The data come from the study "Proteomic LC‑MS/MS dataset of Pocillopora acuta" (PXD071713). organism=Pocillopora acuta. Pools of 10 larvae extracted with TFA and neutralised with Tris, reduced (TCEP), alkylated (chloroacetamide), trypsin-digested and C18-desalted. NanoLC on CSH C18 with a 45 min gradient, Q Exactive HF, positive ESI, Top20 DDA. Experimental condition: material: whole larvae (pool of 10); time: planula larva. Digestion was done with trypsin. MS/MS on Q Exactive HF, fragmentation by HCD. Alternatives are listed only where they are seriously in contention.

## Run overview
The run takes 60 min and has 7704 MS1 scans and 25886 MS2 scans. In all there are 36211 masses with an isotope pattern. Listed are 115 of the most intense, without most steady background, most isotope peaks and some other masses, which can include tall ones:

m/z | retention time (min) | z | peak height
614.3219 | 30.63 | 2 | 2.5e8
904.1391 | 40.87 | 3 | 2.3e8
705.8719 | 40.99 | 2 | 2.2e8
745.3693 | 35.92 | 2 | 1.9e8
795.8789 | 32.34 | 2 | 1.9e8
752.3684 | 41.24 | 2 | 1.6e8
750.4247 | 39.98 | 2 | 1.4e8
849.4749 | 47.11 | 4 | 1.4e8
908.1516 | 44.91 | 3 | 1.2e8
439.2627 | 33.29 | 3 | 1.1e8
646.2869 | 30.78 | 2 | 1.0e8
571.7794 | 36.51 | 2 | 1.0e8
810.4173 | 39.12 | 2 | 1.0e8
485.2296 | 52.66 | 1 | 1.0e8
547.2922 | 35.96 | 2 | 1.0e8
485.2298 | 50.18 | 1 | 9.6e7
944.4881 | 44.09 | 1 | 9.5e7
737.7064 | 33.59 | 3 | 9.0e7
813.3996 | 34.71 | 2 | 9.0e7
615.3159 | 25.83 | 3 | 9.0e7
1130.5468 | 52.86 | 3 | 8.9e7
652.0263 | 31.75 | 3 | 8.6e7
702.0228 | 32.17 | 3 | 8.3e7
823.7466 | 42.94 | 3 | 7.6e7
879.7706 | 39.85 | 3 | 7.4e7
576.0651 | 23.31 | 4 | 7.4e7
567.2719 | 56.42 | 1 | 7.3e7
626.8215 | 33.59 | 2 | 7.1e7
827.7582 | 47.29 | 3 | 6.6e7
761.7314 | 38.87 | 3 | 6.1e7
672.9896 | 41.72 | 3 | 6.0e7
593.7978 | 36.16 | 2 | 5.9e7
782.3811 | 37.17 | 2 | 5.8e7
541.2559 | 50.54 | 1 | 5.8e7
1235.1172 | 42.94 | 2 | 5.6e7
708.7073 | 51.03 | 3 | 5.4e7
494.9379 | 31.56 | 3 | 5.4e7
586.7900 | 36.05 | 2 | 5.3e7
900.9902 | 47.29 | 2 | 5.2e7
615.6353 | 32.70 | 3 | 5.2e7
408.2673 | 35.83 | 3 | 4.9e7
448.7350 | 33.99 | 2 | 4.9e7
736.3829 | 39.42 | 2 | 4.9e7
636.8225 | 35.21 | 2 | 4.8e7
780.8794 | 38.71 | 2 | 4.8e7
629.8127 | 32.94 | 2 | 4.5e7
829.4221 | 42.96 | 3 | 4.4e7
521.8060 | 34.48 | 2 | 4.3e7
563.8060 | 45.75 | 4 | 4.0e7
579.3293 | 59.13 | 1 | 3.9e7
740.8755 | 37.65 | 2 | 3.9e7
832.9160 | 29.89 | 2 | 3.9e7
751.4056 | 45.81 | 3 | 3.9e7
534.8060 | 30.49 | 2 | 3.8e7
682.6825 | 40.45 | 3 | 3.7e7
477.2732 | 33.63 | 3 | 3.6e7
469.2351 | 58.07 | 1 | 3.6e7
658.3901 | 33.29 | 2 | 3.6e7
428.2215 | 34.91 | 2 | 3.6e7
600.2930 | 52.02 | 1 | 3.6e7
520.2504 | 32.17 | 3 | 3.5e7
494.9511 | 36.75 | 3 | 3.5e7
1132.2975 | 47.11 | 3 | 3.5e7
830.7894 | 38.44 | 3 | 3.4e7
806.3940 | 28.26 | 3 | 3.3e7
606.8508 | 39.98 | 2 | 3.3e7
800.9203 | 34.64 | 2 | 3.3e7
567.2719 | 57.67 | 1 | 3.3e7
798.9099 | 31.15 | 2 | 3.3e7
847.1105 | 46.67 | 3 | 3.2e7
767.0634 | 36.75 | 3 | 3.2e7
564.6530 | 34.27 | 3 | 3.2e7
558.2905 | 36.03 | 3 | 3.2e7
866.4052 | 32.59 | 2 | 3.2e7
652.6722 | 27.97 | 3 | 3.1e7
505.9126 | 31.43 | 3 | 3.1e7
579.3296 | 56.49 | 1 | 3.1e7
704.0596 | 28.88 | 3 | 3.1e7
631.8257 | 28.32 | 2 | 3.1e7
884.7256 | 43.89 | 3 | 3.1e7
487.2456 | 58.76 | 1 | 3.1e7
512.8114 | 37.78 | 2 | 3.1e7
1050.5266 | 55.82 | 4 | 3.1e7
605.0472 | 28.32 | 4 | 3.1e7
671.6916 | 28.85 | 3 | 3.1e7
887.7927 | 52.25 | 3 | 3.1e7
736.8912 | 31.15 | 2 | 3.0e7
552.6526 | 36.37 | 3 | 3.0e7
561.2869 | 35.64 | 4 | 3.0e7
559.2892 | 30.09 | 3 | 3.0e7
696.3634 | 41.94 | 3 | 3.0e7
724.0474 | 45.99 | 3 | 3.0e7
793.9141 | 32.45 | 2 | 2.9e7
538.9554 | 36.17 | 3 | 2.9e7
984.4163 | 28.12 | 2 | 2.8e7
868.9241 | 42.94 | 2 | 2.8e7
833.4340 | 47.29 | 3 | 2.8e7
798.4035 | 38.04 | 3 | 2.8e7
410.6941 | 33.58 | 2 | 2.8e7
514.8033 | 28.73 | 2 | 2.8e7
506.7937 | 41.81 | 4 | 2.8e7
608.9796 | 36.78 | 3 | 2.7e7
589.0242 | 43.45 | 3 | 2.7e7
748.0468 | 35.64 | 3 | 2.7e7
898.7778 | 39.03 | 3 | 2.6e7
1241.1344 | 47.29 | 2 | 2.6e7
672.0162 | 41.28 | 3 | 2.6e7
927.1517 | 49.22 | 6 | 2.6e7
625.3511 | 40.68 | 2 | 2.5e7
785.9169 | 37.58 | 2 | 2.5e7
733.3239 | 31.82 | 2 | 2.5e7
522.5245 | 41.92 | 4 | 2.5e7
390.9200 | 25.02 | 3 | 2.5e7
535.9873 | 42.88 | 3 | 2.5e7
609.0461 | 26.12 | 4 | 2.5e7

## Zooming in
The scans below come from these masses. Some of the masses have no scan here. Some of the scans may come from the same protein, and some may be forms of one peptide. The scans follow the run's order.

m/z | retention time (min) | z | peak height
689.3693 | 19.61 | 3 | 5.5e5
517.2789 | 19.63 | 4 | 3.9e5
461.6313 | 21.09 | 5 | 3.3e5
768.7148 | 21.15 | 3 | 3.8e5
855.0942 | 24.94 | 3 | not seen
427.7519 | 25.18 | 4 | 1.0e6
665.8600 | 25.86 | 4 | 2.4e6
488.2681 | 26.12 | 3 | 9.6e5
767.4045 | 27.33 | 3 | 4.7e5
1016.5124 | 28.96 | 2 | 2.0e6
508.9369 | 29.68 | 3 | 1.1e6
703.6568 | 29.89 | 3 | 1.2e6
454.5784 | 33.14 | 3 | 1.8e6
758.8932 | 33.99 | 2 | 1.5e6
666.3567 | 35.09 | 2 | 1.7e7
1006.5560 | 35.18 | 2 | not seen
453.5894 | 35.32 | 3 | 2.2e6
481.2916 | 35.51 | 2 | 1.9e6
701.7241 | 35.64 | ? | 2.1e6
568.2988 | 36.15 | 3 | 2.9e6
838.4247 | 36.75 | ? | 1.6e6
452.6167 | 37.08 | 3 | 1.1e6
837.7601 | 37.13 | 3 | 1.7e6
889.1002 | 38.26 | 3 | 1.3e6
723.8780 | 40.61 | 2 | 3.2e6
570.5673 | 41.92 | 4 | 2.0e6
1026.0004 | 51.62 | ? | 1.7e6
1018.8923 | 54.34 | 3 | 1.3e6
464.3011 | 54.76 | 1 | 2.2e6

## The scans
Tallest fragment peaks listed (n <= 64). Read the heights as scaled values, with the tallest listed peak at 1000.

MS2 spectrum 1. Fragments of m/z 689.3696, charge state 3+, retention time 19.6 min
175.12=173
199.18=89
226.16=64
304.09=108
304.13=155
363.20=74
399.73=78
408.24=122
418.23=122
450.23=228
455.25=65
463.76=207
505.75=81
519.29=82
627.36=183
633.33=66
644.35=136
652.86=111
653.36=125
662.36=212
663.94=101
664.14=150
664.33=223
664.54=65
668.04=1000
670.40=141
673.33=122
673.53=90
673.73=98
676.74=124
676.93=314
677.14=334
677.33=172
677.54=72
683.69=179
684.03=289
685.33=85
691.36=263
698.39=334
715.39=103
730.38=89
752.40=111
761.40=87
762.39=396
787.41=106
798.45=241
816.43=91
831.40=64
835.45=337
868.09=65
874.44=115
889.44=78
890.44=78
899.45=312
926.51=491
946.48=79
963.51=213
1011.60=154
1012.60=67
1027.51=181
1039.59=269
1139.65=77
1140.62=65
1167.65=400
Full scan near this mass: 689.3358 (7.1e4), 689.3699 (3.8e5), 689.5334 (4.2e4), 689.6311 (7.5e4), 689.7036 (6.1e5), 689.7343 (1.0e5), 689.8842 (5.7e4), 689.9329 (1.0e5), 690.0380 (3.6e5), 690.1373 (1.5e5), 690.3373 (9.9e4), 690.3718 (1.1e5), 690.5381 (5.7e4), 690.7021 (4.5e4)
Possible sequences:
1. IIRGTEQQIQHAQQM[Oxidation]IR (very strong, 99%)
Protein: K Homology domain-containing protein (pdam_00022815, A0A3M6U110, Pocillopora damicornis)
Marked peaks: y1+ at 175.12, a2+ at 199.18, b7++ at 399.73, y7-CH4SO++ at 418.23, y7++ at 450.23, b8-NH3++ at 455.25, b8++ at 463.76, y8-NH3++ at 505.75, y5-CH4SO+ at 627.36, b11-NH3++ at 644.35, b11++ at 652.86, b6-NH3+ at 653.36, precursor-CH4SO+++ at 668.04, b6+ at 670.40, precursor-NH3+++ at 683.69, precursor-NH3+++ M+1 at 684.03, y5+ at 691.36, y6-CH4SO+ at 698.39, b13++ at 752.40, y6+ at 762.39, b7+ at 798.45, b14++ at 816.43, y7-CH4SO+ at 835.45, y7+ at 899.45, b8+ at 926.51, b16++ at 946.48, y8-CH4SO+ at 963.51, y8+ at 1027.51, b9+ at 1039.59, a10+ at 1139.65, b10+ at 1167.65

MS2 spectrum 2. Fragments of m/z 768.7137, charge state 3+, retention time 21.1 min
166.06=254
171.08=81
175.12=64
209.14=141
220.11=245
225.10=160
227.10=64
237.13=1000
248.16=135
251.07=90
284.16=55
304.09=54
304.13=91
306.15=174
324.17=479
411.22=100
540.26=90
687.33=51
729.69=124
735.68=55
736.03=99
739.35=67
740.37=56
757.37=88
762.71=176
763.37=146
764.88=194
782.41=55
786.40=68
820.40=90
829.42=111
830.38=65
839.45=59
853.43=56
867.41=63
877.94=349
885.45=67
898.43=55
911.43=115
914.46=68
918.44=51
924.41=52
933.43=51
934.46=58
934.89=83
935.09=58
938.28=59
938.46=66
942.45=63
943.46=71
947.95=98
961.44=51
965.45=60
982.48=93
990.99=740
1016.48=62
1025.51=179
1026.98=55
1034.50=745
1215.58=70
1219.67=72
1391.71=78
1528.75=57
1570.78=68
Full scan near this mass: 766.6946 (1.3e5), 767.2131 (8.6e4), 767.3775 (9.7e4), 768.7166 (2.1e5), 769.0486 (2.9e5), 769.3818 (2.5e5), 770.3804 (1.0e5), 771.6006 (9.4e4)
Possible sequences:
1. VHSPEPEHPLRGDLAEEYTK (very strong, 99%)
Protein: E2 ubiquitin-conjugating enzyme (pdam_00010252, A0A3M6TAW9, Pocillopora damicornis)
Marked peaks: a2+ at 209.14, int HS at 225.10, int PE at 227.10, b2+ at 237.13, y2+ at 248.16, b3-H2O+ at 306.15, b3+ at 324.17, y3+ at 411.22, y4+ at 540.26, precursor-H2O+++ at 762.71, y13++ at 764.88, y14-H2O++ at 820.40, y14++ at 829.42, y7+ at 853.43, y15++ at 877.94, b17-H2O++ at 938.46, y16++ at 942.45, y17-NH3++ at 982.48, y17++ at 990.99, y18-H2O++ at 1025.51, y18++ at 1034.50, y12+ at 1391.71, y13+ at 1528.75

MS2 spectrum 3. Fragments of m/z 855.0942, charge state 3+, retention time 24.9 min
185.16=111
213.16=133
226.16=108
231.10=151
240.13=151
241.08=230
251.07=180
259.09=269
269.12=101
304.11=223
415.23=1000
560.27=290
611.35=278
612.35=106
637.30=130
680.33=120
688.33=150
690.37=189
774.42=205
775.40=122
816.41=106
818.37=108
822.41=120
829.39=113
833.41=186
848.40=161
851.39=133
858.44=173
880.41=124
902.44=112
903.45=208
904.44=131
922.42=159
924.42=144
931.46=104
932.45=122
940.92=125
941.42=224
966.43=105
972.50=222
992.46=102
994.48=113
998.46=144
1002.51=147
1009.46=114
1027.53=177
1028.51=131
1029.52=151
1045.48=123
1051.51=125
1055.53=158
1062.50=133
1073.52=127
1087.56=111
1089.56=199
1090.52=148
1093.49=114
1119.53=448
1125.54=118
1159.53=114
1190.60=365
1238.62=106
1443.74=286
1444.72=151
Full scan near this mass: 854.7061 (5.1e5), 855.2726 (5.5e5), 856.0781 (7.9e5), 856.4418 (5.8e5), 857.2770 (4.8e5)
Possible sequences:
1. GGPPPRGAPANM[Oxidation]PGVTSVEYPVPGNK isolated at M+1 (strong, 90%)
Protein: K Homology domain-containing protein (pdam_00022815, A0A3M6U110, Pocillopora damicornis)
Marked peaks: int APA at 240.13, int PGN at 269.12, y4+ at 415.23, b12++ at 560.27, y6+ at 611.35, b14++ at 637.30, b8+ at 690.37, y7+ at 774.42, y8+ at 903.45, b11+ at 972.50, y20-NH3++ at 992.46, y9+ at 1002.51, y10+ at 1089.56, b12+ at 1119.53, y11+ at 1190.60, y14+ at 1443.74

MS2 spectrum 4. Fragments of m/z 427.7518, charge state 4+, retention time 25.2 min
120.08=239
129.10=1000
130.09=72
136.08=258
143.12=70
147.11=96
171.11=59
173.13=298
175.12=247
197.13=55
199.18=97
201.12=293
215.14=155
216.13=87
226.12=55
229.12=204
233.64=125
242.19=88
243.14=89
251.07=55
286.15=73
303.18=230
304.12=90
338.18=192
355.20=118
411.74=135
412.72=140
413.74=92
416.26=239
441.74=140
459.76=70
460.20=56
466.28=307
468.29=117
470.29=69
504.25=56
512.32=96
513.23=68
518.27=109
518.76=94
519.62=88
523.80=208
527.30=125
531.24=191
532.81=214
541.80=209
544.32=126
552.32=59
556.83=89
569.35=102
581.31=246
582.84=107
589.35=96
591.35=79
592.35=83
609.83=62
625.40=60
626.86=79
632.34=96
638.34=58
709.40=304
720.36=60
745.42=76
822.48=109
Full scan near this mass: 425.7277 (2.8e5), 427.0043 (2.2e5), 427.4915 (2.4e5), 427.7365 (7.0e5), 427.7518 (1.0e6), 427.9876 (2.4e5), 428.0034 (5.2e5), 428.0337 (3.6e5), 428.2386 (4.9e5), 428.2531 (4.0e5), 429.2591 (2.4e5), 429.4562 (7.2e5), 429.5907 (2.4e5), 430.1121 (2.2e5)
Possible sequences:
1. VEVKDVRLPQQLQR (very strong, 99%)
Protein: Band 7 domain-containing protein (pdam_00010691, A0A3M6T778, Pocillopora damicornis)
Marked peaks: y1+ at 175.12, a2+ at 201.12, b2+ at 229.12, y2-NH3+ at 286.15, y2+ at 303.18, y3+ at 416.26, b8++ at 470.29, y4+ at 544.32, y9++ at 569.35, b10++ at 582.84, y10++ at 626.86

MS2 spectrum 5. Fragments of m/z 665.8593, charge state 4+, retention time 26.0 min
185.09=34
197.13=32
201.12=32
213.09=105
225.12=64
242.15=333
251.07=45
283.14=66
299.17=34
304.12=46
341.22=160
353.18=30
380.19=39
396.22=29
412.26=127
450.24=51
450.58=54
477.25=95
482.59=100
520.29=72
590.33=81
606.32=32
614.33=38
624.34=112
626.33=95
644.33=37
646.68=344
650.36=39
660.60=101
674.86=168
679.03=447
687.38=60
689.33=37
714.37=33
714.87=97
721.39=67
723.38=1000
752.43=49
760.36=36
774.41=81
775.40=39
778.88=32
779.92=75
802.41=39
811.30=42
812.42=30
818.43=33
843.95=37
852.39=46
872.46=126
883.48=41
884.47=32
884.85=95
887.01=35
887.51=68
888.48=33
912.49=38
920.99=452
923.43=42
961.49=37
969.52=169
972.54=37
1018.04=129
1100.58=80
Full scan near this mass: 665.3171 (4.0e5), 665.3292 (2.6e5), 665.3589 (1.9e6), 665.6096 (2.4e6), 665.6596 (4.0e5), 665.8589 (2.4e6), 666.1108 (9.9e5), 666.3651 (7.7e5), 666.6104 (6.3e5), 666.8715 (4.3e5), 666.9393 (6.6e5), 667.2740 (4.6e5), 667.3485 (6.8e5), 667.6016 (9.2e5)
Possible sequences:
1. IQVAPDPPPGQIPPPDRHVSINGTR isolated at M+2 (very strong, 99%)
Protein: K Homology domain-containing protein (pdam_00022815, A0A3M6U110, Pocillopora damicornis)
Marked peaks: int PD-CO at 185.09, int SI at 201.12, int PD at 213.09, b2-NH3+ at 225.12, b2+ at 242.15, int PGQ at 283.14, int QVA at 299.17, b3+ at 341.22, int PPGQ at 380.19, int QVAP at 396.22, b4+ at 412.26, y12+++ at 450.24, y12+++ M+1 at 450.58, int PPPGQ at 477.25, y13+++ at 482.59, y9++ at 520.29, int PPPGQI at 590.33, b6-H2O+ at 606.32, y17+++ at 614.33, b6+ at 624.34, y11++ at 626.33, y18+++ at 646.68, y12++ at 674.86, y19+++ at 679.03, y13-H2O++ at 714.37, y13-NH3++ at 714.87, b7+ at 721.39, y13++ at 723.38, y14++ at 779.92, y15++ at 843.95, y16++ at 872.46, y8+ at 883.48, b17++ at 888.48, y17-NH3++ at 912.49, y17++ at 920.99, y18++ at 969.52, y19++ at 1018.04, b11+ at 1100.58

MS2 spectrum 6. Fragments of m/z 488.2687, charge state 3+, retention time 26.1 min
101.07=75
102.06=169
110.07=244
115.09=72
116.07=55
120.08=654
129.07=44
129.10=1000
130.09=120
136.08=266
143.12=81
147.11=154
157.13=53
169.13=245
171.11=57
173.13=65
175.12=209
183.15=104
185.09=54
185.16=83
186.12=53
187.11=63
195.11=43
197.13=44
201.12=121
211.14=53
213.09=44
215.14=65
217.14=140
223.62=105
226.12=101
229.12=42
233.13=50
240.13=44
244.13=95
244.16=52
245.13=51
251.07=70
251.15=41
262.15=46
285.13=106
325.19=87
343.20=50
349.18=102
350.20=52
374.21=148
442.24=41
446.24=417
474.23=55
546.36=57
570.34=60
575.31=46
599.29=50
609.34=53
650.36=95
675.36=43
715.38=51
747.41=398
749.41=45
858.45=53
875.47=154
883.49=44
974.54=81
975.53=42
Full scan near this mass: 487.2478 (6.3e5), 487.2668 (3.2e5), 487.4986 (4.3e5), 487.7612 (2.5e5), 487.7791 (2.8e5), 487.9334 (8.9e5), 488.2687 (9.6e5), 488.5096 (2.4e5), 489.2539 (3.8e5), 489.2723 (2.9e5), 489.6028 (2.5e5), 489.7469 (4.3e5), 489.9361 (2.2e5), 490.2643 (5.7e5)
Possible sequences:
1. LMDKVQPYLQAR isolated at M+1 (very strong, 99%)
Protein: Lipoxygenase domain-containing protein (pdam_00004228, A0A3M6UG69, Pocillopora damicornis)
Marked peaks: Q immonium at 101.07, Y immonium at 136.08, y1+ at 175.12, a2+ at 217.14, b2+ at 245.13, int VQP at 325.19, int DKV at 343.20, y3+ at 374.21, int MDKV at 474.23, y10++ at 609.34, y5+ at 650.36, b6+ at 715.38, y6+ at 747.41, y7-NH3+ at 858.45, y7+ at 875.47, y8+ at 974.54

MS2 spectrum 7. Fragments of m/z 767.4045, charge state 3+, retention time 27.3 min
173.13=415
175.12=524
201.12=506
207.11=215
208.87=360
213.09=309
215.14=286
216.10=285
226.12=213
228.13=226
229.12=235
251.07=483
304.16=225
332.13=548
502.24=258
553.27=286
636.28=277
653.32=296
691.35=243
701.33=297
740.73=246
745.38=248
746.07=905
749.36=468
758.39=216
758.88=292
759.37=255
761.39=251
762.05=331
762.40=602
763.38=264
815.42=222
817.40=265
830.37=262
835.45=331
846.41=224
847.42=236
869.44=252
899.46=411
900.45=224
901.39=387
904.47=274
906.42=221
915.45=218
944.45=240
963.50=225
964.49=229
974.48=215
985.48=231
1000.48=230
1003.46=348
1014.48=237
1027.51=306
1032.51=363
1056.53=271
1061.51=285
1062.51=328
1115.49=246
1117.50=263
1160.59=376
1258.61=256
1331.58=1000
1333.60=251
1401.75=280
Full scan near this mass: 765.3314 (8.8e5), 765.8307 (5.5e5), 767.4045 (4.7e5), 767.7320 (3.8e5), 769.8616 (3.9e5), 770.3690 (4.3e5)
Relative to scan 1, the neutral mass is about 234.10 Da heavier. Recurring here: that scan's y1+, y5+, y6+, y7+ and y8+. Moved by the same mass, divided by the ion's charge: that scan's b8+ to 1160.59 (b10+ here), b10+ to 1401.75 (b12+ here), b13++ to 869.44 (b15++ here).
Possible sequences:
1. SFIIRGTEQQIQHAQQM[Oxidation]IR (strong, 90%)
Protein: K Homology domain-containing protein (pdam_00022815, A0A3M6U110, Pocillopora damicornis)
Marked peaks: y1+ at 175.12, a2+ at 207.11, y5+ at 691.35, precursor-CH4SO+++ at 746.07, precursor-H2O+++ at 761.39, y6+ at 762.40, y12++ at 763.38, y7-CH4SO+ at 835.45, b15++ at 869.44, y7+ at 899.46, y8+ at 1027.51, b10+ at 1160.59, b12+ at 1401.75

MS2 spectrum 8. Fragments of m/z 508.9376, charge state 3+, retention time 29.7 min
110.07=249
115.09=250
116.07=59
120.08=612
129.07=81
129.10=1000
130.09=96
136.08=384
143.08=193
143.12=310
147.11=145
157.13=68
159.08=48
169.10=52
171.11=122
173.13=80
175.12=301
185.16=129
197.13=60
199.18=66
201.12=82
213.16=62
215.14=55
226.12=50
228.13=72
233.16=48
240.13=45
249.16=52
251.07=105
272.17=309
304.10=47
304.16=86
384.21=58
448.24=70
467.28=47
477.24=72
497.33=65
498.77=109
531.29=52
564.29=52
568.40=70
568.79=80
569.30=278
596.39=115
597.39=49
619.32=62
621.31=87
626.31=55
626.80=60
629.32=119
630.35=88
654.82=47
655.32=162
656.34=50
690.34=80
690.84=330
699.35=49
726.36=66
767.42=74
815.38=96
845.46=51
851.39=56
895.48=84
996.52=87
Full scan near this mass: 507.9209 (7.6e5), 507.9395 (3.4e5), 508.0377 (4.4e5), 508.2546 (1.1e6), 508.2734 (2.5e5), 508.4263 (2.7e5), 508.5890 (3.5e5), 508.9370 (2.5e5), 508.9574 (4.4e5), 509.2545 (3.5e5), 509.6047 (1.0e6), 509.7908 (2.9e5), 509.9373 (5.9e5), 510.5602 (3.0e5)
Possible sequences:
1. GIINMTGAHVELNR (very strong, 99%)
Protein: K Homology domain-containing protein (pdam_00022815, A0A3M6U110, Pocillopora damicornis)
Marked peaks: H immonium at 110.07, a2+ at 143.12, b2+ at 171.11, y1+ at 175.12, y6++ at 384.21, y8++ at 448.24, y9++ at 498.77, y4+ at 531.29, y10++ at 564.29, y11++ at 621.31, y5+ at 630.35, y6+ at 767.42, y8+ at 895.48, y9+ at 996.52

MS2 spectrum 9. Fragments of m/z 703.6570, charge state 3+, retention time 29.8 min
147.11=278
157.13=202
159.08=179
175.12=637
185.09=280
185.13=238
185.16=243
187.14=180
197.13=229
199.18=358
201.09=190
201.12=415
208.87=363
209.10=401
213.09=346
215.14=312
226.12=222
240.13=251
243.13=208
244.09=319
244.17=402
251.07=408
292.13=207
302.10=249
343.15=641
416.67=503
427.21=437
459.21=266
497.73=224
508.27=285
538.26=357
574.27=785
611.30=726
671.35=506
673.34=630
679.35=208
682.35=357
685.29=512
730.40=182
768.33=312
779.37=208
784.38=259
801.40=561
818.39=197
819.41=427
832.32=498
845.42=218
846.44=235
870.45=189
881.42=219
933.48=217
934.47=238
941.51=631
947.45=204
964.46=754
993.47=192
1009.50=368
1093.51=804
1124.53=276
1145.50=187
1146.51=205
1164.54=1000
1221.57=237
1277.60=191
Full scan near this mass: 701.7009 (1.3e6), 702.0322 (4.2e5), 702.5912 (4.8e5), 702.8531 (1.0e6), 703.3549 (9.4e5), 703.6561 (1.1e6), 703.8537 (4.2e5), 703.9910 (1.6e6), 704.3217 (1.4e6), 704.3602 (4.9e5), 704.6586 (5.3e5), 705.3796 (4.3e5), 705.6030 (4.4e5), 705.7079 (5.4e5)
Possible sequences:
1. HATLDM[Oxidation]M[Oxidation]IAEYQVFHDR (very strong, 99%)
Protein: Potassium channel domain-containing protein (PMEA_00009223, A0AAU9WP17, Pocillopora meandrina)
Marked peaks: int IA-CO at 157.13, y1+ at 175.12, int IA at 185.13, int TL-CO at 187.14, int TL-H2O at 197.13, int AE at 201.09, b2+ at 209.10, int TL at 215.14, int YQ at 292.13, b6++ at 343.15, b7++ at 416.67, y3+ at 427.21, b5+ at 538.26, y4+ at 574.27, y5+ at 673.34, b6+ at 685.29, b7-CH4SO+ at 768.33, y6-NH3+ at 784.38, y6+ at 801.40, b7+ at 832.32, b8-CH4SO+ at 881.42, y7-NH3+ at 947.45, y7+ at 964.46, y8+ at 1093.51, b10+ at 1145.50, y9-H2O+ at 1146.51, y9+ at 1164.54, y10+ at 1277.60

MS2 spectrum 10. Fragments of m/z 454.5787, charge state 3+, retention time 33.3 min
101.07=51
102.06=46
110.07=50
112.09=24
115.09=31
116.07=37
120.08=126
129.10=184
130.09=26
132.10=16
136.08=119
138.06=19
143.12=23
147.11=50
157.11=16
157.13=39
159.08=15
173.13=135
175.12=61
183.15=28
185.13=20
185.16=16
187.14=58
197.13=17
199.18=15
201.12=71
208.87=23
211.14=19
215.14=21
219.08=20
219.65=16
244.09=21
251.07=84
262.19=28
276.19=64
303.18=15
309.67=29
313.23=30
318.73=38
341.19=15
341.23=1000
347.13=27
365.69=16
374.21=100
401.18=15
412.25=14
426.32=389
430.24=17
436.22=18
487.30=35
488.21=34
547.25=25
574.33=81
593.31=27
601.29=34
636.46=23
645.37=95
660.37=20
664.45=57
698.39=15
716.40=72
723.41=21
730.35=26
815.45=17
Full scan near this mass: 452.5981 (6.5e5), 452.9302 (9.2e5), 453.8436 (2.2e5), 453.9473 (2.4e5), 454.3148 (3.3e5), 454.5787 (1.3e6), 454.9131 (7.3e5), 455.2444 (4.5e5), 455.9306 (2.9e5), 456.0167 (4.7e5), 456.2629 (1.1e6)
Possible sequences:
1. SIAM[Oxidation]QVAASLAQR (very strong, 99%)
Protein: K Homology domain-containing protein (pdam_00022815, A0A3M6U110, Pocillopora damicornis)
Marked peaks: Q immonium at 101.07, R-NH3 immonium at 112.09, y1-H2O+ at 157.11, a2+ at 173.13, y1+ at 175.12, b2+ at 201.12, y2+ at 303.18, y3+ at 374.21, b4-H2O+ at 401.18, y4+ at 487.30, b5+ at 547.25, y5+ at 574.33, y6+ at 645.37, y7-H2O+ at 698.39, y7+ at 716.40

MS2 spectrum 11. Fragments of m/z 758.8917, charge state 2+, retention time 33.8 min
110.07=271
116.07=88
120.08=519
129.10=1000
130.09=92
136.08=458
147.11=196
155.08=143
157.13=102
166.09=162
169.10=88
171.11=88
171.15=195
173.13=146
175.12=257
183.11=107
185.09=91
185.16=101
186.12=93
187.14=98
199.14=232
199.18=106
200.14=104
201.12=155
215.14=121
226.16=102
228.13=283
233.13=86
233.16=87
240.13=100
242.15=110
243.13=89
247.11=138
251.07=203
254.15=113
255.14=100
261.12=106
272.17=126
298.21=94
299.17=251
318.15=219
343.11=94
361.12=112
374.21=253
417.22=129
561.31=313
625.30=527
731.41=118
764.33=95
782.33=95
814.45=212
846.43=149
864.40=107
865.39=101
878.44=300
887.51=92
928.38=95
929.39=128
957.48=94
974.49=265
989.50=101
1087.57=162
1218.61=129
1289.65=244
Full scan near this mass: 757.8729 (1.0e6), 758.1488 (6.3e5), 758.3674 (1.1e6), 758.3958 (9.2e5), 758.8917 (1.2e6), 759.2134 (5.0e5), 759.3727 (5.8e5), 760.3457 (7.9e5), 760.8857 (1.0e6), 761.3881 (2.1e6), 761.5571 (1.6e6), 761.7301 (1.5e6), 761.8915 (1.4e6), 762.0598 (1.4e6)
Possible sequences:
1. VQAMIQDIVEQSR (very strong, 99%)
Protein: K Homology domain-containing protein (pdam_00022815, A0A3M6U110, Pocillopora damicornis)
Marked peaks: y1+ at 175.12, a2+ at 200.14, b2+ at 228.13, b3+ at 299.17, y6+ at 731.41, y7+ at 846.43, y8+ at 974.49, y9+ at 1087.57, y10+ at 1218.61, y11+ at 1289.65

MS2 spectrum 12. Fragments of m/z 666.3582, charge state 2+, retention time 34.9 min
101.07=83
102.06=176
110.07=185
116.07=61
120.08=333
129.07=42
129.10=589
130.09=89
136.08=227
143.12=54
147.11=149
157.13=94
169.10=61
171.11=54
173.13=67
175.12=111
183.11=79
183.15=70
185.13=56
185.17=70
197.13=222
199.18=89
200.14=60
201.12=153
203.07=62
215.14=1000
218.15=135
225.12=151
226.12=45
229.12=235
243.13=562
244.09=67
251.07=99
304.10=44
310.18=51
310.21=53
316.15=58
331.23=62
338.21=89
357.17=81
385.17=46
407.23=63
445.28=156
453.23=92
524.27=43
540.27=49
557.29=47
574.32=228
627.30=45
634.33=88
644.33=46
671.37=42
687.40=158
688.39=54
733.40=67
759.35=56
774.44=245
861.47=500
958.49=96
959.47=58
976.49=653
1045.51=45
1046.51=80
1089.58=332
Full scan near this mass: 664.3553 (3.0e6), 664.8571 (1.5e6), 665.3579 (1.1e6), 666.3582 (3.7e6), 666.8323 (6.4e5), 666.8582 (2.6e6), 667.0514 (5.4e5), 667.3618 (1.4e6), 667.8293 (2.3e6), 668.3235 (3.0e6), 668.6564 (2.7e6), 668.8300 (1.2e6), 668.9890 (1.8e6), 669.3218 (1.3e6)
Possible sequences:
1. ELLDSSIENLAK (very strong, 99%)
Protein: ShKT domain-containing protein (PMEA_00027652, A0AAU9XQQ5, Pocillopora meandrina)
Marked peaks: a1+ at 102.06, y1-H2O+ at 129.10, y1-NH3+ at 130.09, y1+ at 147.11, int LA-CO at 157.13, int LA at 185.13, y2-H2O+ at 200.14, y2-NH3+ at 201.12, int DS at 203.07, a2+ at 215.14, y2+ at 218.15, b2-H2O+ at 225.12, int LD at 229.12, b2+ at 243.13, int EN at 244.09, int LDS at 316.15, y3+ at 331.23, b3-H2O+ at 338.21, int IEN at 357.17, y4+ at 445.28, b4-H2O+ at 453.23, b5-H2O+ at 540.27, y5-NH3+ at 557.29, y5+ at 574.32, b6-H2O+ at 627.30, y6+ at 687.40, y7+ at 774.44, y8+ at 861.47, y9-H2O+ at 958.49, y9-NH3+ at 959.47, y9+ at 976.49, y10+ at 1089.58

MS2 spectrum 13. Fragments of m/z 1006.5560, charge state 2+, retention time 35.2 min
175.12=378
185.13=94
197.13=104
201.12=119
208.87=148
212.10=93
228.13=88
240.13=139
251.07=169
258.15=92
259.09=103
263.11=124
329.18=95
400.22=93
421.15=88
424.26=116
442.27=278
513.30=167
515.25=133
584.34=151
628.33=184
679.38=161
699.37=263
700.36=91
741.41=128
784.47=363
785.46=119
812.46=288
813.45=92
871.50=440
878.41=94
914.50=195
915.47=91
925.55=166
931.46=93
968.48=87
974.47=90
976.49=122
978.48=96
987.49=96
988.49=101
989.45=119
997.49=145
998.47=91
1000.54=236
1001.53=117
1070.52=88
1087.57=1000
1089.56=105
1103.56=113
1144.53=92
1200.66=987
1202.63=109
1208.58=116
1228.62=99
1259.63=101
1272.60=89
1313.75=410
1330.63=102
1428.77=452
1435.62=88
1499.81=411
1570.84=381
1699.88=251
Possible sequences:
1. ALKEAADIISESPSALQLR (very strong, 99%)
Protein: Band 7 domain-containing protein (pdam_00010691, A0A3M6T778, Pocillopora damicornis)
Marked peaks: y1+ at 175.12, b2+ at 185.13, int IS at 201.12, int KE-H2O at 240.13, int KE at 258.15, int KEA at 329.18, int KEAA at 400.22, b4-H2O+ at 424.26, b4+ at 442.27, b5+ at 513.30, b6+ at 584.34, b7+ at 699.37, y14-H2O++ at 741.41, y7+ at 784.47, b8+ at 812.46, y8+ at 871.50, y17++ at 914.50, b9+ at 925.55, y9+ at 1000.54, y10+ at 1087.57, y11+ at 1200.66, b12+ at 1228.62, y12+ at 1313.75, y13+ at 1428.77, y14+ at 1499.81, y15+ at 1570.84, y16+ at 1699.88

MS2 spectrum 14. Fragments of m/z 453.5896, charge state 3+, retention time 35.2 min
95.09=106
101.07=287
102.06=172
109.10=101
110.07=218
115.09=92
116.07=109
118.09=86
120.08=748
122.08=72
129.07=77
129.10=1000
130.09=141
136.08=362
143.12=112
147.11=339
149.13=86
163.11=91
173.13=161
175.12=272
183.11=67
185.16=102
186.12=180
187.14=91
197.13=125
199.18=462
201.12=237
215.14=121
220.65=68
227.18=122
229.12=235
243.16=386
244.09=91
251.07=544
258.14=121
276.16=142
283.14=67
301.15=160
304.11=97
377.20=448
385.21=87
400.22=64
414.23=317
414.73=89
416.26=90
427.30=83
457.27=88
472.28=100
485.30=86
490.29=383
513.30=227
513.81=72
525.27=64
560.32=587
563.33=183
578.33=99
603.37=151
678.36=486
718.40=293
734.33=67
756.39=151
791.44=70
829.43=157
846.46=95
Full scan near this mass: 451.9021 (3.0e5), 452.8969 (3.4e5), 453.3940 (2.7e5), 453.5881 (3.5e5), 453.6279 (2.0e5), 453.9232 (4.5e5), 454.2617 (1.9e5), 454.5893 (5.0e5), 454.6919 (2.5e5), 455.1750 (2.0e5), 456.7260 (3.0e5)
Possible sequences:
1. GKDLVQDLLTEK (very strong, 99%)
Protein: K Homology domain-containing protein (pdam_00022815, A0A3M6U110, Pocillopora damicornis)
Marked peaks: Q immonium at 101.07, E immonium at 102.06, y1-H2O+ at 129.10, y1-NH3+ at 130.09, y1+ at 147.11, b2+ at 186.12, y2-H2O+ at 258.14, y2+ at 276.16, b3-H2O+ at 283.14, b3+ at 301.15, y3+ at 377.20, b4+ at 414.23, y7-H2O++ at 414.73, int LLTE at 457.27, y4-H2O+ at 472.28, y4+ at 490.29, b5+ at 513.30, y5+ at 603.37, y6+ at 718.40, b7+ at 756.39, y7-NH3+ at 829.43, y7+ at 846.46

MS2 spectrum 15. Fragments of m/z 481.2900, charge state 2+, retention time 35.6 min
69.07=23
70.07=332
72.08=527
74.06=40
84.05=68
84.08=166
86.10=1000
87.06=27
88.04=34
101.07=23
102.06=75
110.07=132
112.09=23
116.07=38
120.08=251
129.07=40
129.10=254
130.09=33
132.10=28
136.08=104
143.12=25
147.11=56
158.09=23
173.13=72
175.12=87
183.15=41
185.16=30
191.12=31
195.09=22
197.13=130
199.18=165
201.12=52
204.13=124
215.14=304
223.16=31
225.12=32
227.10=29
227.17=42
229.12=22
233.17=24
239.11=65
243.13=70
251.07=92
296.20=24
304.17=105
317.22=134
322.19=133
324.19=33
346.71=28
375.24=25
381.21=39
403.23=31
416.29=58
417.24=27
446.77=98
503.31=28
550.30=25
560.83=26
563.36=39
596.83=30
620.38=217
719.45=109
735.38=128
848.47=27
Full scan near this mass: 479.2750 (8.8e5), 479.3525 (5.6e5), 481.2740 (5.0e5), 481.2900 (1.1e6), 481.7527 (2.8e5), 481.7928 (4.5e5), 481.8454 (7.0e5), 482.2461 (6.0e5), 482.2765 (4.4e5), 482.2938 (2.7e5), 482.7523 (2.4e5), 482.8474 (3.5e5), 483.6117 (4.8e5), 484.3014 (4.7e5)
Possible sequences:
1. EIVGFVIGK (very strong, 99%)
Protein: K Homology domain-containing protein (pdam_00022815, A0A3M6U110, Pocillopora damicornis)
Marked peaks: V immonium at 72.08, E-H2O immonium at 84.05, K-NH3 immonium at 84.08, L/I immonium at 86.10, a1+ at 102.06, F immonium at 120.08, y1-H2O+ at 129.10, y1-NH3+ at 130.09, y1+ at 147.11, y2+ at 204.13, a2+ at 215.14, b2-H2O+ at 225.12, b2+ at 243.13, int VGF at 304.17, y3+ at 317.22, b3-H2O+ at 324.19, b4-H2O+ at 381.21, int VGFV at 403.23, y4+ at 416.29, y5+ at 563.36, y6+ at 620.38, y7+ at 719.45

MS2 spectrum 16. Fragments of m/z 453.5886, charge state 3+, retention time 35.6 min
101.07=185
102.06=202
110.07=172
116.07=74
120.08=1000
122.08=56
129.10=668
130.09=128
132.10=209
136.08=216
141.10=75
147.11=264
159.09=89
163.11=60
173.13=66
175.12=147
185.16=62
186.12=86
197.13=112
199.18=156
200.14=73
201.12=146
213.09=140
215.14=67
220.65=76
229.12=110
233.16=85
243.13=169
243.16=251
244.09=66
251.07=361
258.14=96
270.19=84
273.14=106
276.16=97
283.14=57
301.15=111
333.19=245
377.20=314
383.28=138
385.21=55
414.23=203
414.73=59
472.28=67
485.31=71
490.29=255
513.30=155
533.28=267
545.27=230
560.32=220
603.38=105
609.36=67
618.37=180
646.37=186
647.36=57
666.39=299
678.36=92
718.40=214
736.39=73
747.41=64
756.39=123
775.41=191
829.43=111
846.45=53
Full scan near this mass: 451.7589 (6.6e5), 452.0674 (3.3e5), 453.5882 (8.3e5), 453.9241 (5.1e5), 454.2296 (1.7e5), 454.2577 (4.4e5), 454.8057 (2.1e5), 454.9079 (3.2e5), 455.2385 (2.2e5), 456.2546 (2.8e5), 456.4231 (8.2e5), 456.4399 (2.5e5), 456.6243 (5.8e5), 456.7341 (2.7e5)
The same precursor as scan 14 and at about the same time. The peaks in common include scan 14's b7+, y1+, y2+, y3+, y4+, y5+, y6+ and y7+.
Possible sequences:
1. GKDLVQDLLTEK (very strong, 99%)
Protein: K Homology domain-containing protein (pdam_00022815, A0A3M6U110, Pocillopora damicornis)
Marked peaks: Q immonium at 101.07, E immonium at 102.06, y1-H2O+ at 129.10, y1-NH3+ at 130.09, y1+ at 147.11, b2+ at 186.12, y2-H2O+ at 258.14, y2+ at 276.16, b3-H2O+ at 283.14, b3+ at 301.15, y3+ at 377.20, b4+ at 414.23, y7-H2O++ at 414.73, y4-H2O+ at 472.28, a5+ at 485.31, y4+ at 490.29, b5+ at 513.30, y5+ at 603.38, y6+ at 718.40, b7+ at 756.39, y7-NH3+ at 829.43, y7+ at 846.45

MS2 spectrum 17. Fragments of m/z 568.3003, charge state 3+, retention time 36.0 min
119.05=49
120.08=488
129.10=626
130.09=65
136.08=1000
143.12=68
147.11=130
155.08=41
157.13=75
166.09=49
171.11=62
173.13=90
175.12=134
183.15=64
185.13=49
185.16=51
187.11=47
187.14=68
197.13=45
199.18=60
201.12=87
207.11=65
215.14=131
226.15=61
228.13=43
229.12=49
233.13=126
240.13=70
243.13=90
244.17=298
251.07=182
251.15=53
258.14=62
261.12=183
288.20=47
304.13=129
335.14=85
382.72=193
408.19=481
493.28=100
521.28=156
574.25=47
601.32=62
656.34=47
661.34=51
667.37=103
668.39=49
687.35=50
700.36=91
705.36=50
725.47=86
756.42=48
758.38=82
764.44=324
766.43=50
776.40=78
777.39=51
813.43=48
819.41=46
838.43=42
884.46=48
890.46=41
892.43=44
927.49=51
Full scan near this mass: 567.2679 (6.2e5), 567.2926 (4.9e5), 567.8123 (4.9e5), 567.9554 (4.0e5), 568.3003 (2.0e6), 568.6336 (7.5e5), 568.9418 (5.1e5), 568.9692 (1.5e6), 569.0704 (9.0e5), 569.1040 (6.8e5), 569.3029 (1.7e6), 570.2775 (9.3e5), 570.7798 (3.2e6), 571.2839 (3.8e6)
Possible sequences:
1. EKNGYLAYPYFIPK (very strong, 99%)
Protein: Lipoxygenase domain-containing protein (pdam_00004228, A0A3M6UG69, Pocillopora damicornis)
Marked peaks: F immonium at 120.08, y1-H2O+ at 129.10, y1-NH3+ at 130.09, Y immonium at 136.08, y1+ at 147.11, int LA-CO at 157.13, int LA at 185.13, y2-H2O+ at 226.15, int YP-CO at 233.13, b2-H2O+ at 240.13, y2+ at 244.17, b2+ at 258.14, int YP at 261.12, int NGY at 335.14, y6++ at 382.72, int PYF at 408.19, int PYFI at 521.28, b5-H2O+ at 574.25, y5+ at 667.37, b6-H2O+ at 687.35, b6+ at 705.36, b7-H2O+ at 758.38, y6+ at 764.44, b7+ at 776.40, y7+ at 927.49

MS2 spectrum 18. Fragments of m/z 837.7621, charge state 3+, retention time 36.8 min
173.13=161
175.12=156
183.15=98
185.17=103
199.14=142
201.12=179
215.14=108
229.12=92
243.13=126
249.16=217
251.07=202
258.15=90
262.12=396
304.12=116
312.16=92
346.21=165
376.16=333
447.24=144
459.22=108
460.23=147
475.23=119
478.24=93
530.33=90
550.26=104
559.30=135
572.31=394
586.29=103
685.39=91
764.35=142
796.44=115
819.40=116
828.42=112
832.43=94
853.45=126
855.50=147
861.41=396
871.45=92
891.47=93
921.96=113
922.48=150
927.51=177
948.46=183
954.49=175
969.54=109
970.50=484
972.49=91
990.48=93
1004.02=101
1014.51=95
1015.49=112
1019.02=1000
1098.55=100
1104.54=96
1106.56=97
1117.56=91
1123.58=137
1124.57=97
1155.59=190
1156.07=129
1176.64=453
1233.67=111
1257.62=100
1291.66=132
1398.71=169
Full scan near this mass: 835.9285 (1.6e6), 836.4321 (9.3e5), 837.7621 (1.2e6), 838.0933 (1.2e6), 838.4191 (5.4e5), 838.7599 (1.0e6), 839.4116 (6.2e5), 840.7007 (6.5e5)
Possible sequences:
1. FNNVPPPSGNPVDPTSAFADALKR (strong, 90%)
Protein: K Homology domain-containing protein (pdam_00022815, A0A3M6U110, Pocillopora damicornis)
Marked peaks: y1+ at 175.12, b2+ at 262.12, int PVD at 312.16, b3+ at 376.16, a4+ at 447.24, b4+ at 475.23, int PPPSGN at 550.26, y18++ at 921.96, y19++ at 970.50, y20++ at 1019.02, y11+ at 1176.64, y12+ at 1291.66

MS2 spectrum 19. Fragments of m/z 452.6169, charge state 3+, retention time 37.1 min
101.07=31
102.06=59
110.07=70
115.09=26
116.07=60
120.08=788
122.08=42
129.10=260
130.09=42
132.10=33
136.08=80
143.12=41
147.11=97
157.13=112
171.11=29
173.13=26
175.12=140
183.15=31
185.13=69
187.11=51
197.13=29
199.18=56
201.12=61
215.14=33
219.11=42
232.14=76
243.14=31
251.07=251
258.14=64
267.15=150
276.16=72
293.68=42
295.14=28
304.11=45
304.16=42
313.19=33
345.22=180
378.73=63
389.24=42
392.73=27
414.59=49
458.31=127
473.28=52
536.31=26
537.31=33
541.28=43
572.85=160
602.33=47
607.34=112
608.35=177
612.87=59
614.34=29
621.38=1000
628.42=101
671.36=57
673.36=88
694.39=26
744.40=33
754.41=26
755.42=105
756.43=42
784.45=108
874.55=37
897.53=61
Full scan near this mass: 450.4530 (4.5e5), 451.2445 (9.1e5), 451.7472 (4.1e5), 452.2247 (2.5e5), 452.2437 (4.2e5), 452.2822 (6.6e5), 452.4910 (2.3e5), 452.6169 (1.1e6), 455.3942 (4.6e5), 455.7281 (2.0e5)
Possible sequences:
1. IPNRFVGLIIGR isolated at M+1 (very strong, 99%)
Protein: K Homology domain-containing protein (pdam_00022815, A0A3M6U110, Pocillopora damicornis)
Marked peaks: F immonium at 120.08, int GL-CO at 143.12, int GL at 171.11, y1+ at 175.12, a2+ at 183.15, y2+ at 232.14, y3+ at 345.22, b7++ at 392.73, y11+++ at 414.59, y4+ at 458.31, y10++ at 572.85, y11-NH3++ at 612.87, int PNRFV at 614.34, y11++ at 621.38, y6+ at 628.42, int PNRFVG at 671.36, b7+ at 784.45, y8+ at 874.55, b8+ at 897.53

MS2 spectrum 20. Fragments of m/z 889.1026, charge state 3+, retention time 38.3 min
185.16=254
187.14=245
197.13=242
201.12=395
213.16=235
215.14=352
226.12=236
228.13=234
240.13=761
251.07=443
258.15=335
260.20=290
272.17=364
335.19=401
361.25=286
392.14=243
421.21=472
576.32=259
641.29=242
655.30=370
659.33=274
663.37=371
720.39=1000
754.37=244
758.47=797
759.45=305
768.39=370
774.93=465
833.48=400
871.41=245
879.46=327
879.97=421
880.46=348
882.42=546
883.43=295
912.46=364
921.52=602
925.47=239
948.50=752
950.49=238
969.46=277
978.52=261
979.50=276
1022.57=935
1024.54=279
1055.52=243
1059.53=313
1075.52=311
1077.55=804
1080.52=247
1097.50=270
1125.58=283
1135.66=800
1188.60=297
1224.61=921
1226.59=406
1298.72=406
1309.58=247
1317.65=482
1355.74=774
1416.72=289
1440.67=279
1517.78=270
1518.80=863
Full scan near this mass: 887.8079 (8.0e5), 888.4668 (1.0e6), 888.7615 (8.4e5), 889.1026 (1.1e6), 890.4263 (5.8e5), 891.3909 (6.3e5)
Possible sequences:
1. AHILM[Oxidation]NGESQETLFEDIGSQISTK isolated at M+1 (strong, 90%)
Protein: Cytochrome b-c1 complex subunit 2, mitochondrial (pdam_00005401, A0A3M6U3S5, Pocillopora damicornis)
Marked peaks: int IGS-H2O at 240.13, int IGS at 258.15, y3+ at 335.19, int FED at 392.14, b12-H2O++ at 655.30, y6+ at 663.37, y7+ at 720.39, y8+ at 833.48, b8+ at 882.42, y16-NH3++ at 883.43, y9+ at 948.50, b9+ at 969.46, y10-H2O+ at 1059.53, y10+ at 1077.55, b10+ at 1097.50, y11+ at 1224.61, b12-H2O+ at 1309.58, b13+ at 1440.67

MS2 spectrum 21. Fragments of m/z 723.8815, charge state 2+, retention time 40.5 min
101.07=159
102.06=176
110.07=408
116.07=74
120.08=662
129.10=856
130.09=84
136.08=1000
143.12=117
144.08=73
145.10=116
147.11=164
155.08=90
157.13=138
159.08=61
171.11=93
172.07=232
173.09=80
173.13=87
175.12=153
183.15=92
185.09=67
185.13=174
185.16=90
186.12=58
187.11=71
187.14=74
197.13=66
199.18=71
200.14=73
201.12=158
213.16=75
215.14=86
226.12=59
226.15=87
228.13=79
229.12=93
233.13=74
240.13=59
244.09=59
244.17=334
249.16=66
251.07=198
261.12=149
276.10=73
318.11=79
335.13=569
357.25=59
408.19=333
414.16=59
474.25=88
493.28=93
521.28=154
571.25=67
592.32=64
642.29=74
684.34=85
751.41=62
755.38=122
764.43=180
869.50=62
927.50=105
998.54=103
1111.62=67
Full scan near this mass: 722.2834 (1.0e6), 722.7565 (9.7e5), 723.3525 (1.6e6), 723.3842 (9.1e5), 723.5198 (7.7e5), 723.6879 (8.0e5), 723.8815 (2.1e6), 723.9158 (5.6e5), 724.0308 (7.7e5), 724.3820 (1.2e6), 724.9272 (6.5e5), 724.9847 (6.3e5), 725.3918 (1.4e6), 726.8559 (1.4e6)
Possible sequences:
1. NGYLAYPYFIPK isolated at M+1 (very strong, 99%)
Protein: Lipoxygenase domain-containing protein (pdam_00004228, A0A3M6UG69, Pocillopora damicornis)
Marked peaks: F immonium at 120.08, y1-H2O+ at 129.10, y1-NH3+ at 130.09, Y immonium at 136.08, a2+ at 144.08, y1+ at 147.11, b2+ at 172.07, y2-H2O+ at 226.15, y2+ at 244.17, b3-NH3+ at 318.11, b3+ at 335.13, y3+ at 357.25, int PYF at 408.19, int PYFI at 521.28, int YPYF at 571.25, y6+ at 764.43, y7+ at 927.50, y8+ at 998.54, y9+ at 1111.62

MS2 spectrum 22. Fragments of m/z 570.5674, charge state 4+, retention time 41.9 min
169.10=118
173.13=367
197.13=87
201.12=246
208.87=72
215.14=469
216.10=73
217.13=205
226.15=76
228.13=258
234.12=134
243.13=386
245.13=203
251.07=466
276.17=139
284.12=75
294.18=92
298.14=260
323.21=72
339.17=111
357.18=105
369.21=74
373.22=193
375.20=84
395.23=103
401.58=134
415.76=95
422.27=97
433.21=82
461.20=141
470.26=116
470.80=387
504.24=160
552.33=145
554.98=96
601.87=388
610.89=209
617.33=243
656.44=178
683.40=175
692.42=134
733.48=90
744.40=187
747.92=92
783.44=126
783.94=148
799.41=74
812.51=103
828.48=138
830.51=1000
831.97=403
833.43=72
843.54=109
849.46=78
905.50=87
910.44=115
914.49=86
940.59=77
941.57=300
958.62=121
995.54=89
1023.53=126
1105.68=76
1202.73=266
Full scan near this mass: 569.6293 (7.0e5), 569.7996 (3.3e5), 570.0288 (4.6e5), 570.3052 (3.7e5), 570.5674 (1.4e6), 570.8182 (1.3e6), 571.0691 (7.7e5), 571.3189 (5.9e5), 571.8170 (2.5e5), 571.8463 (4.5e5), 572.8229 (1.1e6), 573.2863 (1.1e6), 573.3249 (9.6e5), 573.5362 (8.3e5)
Possible sequences:
1. IEINFPAEYPFKPPKITFK (very strong, 99%)
Protein: E2 ubiquitin-conjugating enzyme (pdam_00010252, A0A3M6TAW9, Pocillopora damicornis)
Marked peaks: int PA at 169.10, a2+ at 215.14, int FP-CO at 217.13, int KP at 226.15, int IN at 228.13, b2+ at 243.13, int FP at 245.13, y2-H2O+ at 276.17, y2+ at 294.18, int PAE at 298.14, int KPP at 323.21, int EIN-H2O at 339.17, int EIN at 357.18, int PFK at 373.22, int INF at 375.20, y3+ at 395.23, y10+++ at 401.58, y7++ at 415.76, int PAEY at 461.20, b4+ at 470.26, y8-H2O++ at 470.80, int EINF at 504.24, y14+++ at 554.98, y10++ at 601.87, b5+ at 617.33, y11++ at 683.40, y12++ at 747.92, y13++ at 783.44, y13++ M+1 at 783.94, y7-H2O+ at 812.51, y7+ at 830.51, y14++ at 831.97, y15++ at 905.50, y8-H2O+ at 940.59, y8-NH3+ at 941.57, y8+ at 958.62, y9+ at 1105.68, y10+ at 1202.73

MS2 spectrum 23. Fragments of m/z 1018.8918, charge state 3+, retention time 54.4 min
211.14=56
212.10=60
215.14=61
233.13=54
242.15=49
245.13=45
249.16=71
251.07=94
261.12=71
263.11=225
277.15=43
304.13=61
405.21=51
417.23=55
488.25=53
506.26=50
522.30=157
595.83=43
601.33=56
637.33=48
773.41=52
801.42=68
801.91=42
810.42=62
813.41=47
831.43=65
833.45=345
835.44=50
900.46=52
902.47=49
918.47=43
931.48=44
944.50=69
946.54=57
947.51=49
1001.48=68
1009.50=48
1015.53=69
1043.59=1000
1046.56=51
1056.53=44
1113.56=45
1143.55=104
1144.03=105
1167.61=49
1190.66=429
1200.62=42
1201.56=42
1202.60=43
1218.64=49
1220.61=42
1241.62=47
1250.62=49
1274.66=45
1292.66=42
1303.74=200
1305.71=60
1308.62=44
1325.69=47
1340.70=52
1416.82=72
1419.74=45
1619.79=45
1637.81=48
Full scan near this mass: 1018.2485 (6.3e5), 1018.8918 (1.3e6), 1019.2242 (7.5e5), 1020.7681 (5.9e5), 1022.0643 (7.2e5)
Possible sequences:
1. YLQTLTSISAEKNSTIIFPLPVDFLSR isolated at M+1 (moderate, 75%)
2. YLQTLTSISAEKN[Deamidated]STIIFPLPVDFLSR (very weak, 15%)
Protein: Band 7 domain-containing protein (pdam_00010691, A0A3M6T778, Pocillopora damicornis)
Marked peaks for the leading candidate: int PL at 211.14, int TL at 215.14, int LQ at 242.15, y2-NH3+ at 245.13, a2+ at 249.16, b2+ at 277.15, b3+ at 405.21, y7++ at 417.23, b4-H2O+ at 488.25, b4+ at 506.26, y4+ at 522.30, y10++ at 595.83, b5-H2O+ at 601.33, y5+ at 637.33, b15-H2O++ at 810.42, y7+ at 833.45, y8+ at 946.54, y9+ at 1043.59, y10+ at 1190.66, y11+ at 1303.74, y12+ at 1416.82

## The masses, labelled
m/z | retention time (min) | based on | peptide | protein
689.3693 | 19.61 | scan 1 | IIRGTEQQIQHAQQM[Oxidation]IR | K Homology domain-containing protein (A0A3M6U110)
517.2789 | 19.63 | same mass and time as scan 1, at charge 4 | IIRGTEQQIQHAQQM[Oxidation]IR | K Homology domain-containing protein (A0A3M6U110)
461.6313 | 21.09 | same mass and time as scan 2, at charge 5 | VHSPEPEHPLRGDLAEEYTK | E2 ubiquitin-conjugating enzyme (A0A3M6TAW9)
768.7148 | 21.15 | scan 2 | VHSPEPEHPLRGDLAEEYTK | E2 ubiquitin-conjugating enzyme (A0A3M6TAW9)
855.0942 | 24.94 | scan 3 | GGPPPRGAPANM[Oxidation]PGVTSVEYPVPGNK isolated at M+1 | K Homology domain-containing protein (A0A3M6U110)
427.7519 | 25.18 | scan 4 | VEVKDVRLPQQLQR | Band 7 domain-containing protein (A0A3M6T778)
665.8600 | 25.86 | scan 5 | IQVAPDPPPGQIPPPDRHVSINGTR isolated at M+2 | K Homology domain-containing protein (A0A3M6U110)
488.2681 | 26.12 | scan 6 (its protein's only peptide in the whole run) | LMDKVQPYLQAR isolated at M+1 | Lipoxygenase domain-containing protein (A0A3M6UG69) (rests on one peptide)
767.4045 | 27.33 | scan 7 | SFIIRGTEQQIQHAQQM[Oxidation]IR | K Homology domain-containing protein (A0A3M6U110)
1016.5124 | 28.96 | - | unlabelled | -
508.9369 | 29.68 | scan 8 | GIINMTGAHVELNR | K Homology domain-containing protein (A0A3M6U110)
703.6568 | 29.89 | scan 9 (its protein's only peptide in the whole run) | HATLDM[Oxidation]M[Oxidation]IAEYQVFHDR | Potassium channel domain-containing protein (A0AAU9WP17) (rests on one peptide)
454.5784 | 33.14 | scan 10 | SIAM[Oxidation]QVAASLAQR | K Homology domain-containing protein (A0A3M6U110)
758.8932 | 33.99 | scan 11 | VQAMIQDIVEQSR | K Homology domain-containing protein (A0A3M6U110)
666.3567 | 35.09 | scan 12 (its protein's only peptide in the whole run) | ELLDSSIENLAK | ShKT domain-containing protein (A0AAU9XQQ5) (rests on one peptide)
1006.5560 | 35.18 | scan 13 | ALKEAADIISESPSALQLR | Band 7 domain-containing protein (A0A3M6T778)
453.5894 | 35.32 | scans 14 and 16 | GKDLVQDLLTEK | K Homology domain-containing protein (A0A3M6U110)
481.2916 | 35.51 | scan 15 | EIVGFVIGK | K Homology domain-containing protein (A0A3M6U110)
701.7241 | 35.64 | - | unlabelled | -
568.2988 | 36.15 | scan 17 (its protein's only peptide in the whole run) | EKNGYLAYPYFIPK | Lipoxygenase domain-containing protein (A0A3M6UG69) (rests on one peptide)
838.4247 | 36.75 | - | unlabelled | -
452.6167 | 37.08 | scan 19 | IPNRFVGLIIGR isolated at M+1 | K Homology domain-containing protein (A0A3M6U110)
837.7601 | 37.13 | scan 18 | FNNVPPPSGNPVDPTSAFADALKR | K Homology domain-containing protein (A0A3M6U110)
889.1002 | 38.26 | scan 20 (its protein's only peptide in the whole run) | AHILM[Oxidation]NGESQETLFEDIGSQISTK isolated at M+1 | Cytochrome b-c1 complex subunit 2, mitochondrial (A0A3M6U3S5) (rests on one peptide)
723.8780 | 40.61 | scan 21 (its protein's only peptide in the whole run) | NGYLAYPYFIPK isolated at M+1 | Lipoxygenase domain-containing protein (A0A3M6UG69) (rests on one peptide)
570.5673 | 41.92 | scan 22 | IEINFPAEYPFKPPKITFK | E2 ubiquitin-conjugating enzyme (A0A3M6TAW9)
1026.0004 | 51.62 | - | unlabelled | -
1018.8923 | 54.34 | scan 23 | YLQTLTSISAEKNSTIIFPLPVDFLSR isolated at M+1 (uncertain) | Band 7 domain-containing protein (A0A3M6T778)
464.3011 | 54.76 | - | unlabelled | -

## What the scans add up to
- Scans 1, 3, 5, 7, 8, 10, 11, 14, 15, 16, 18 and 19: 11 peptides of K Homology domain-containing protein (pdam_00022815, A0A3M6U110, Pocillopora damicornis). These scans cover residues 16-39, 101-113, 126-137, 153-177, 272-283, 318-326, 369-381, 384-409, 423-436 and 446-464 of its 551 residues.
- Scans 2 and 22: 2 peptides of E2 ubiquitin-conjugating enzyme (pdam_00010252, A0A3M6TAW9, Pocillopora damicornis). These scans cover residues 56-74 and 115-134 of its 157 residues.
- Scans 4, 13 and 23: 3 peptides of Band 7 domain-containing protein (pdam_00010691, A0A3M6T778, Pocillopora damicornis). These scans cover residues 241-254, 282-300 and 808-834 of its 841 residues.
- Scans 6, 17 and 21: 3 peptides of Lipoxygenase domain-containing protein (pdam_00004228, A0A3M6UG69, Pocillopora damicornis). These scans cover residues 670-681 and 686-699 of its 707 residues.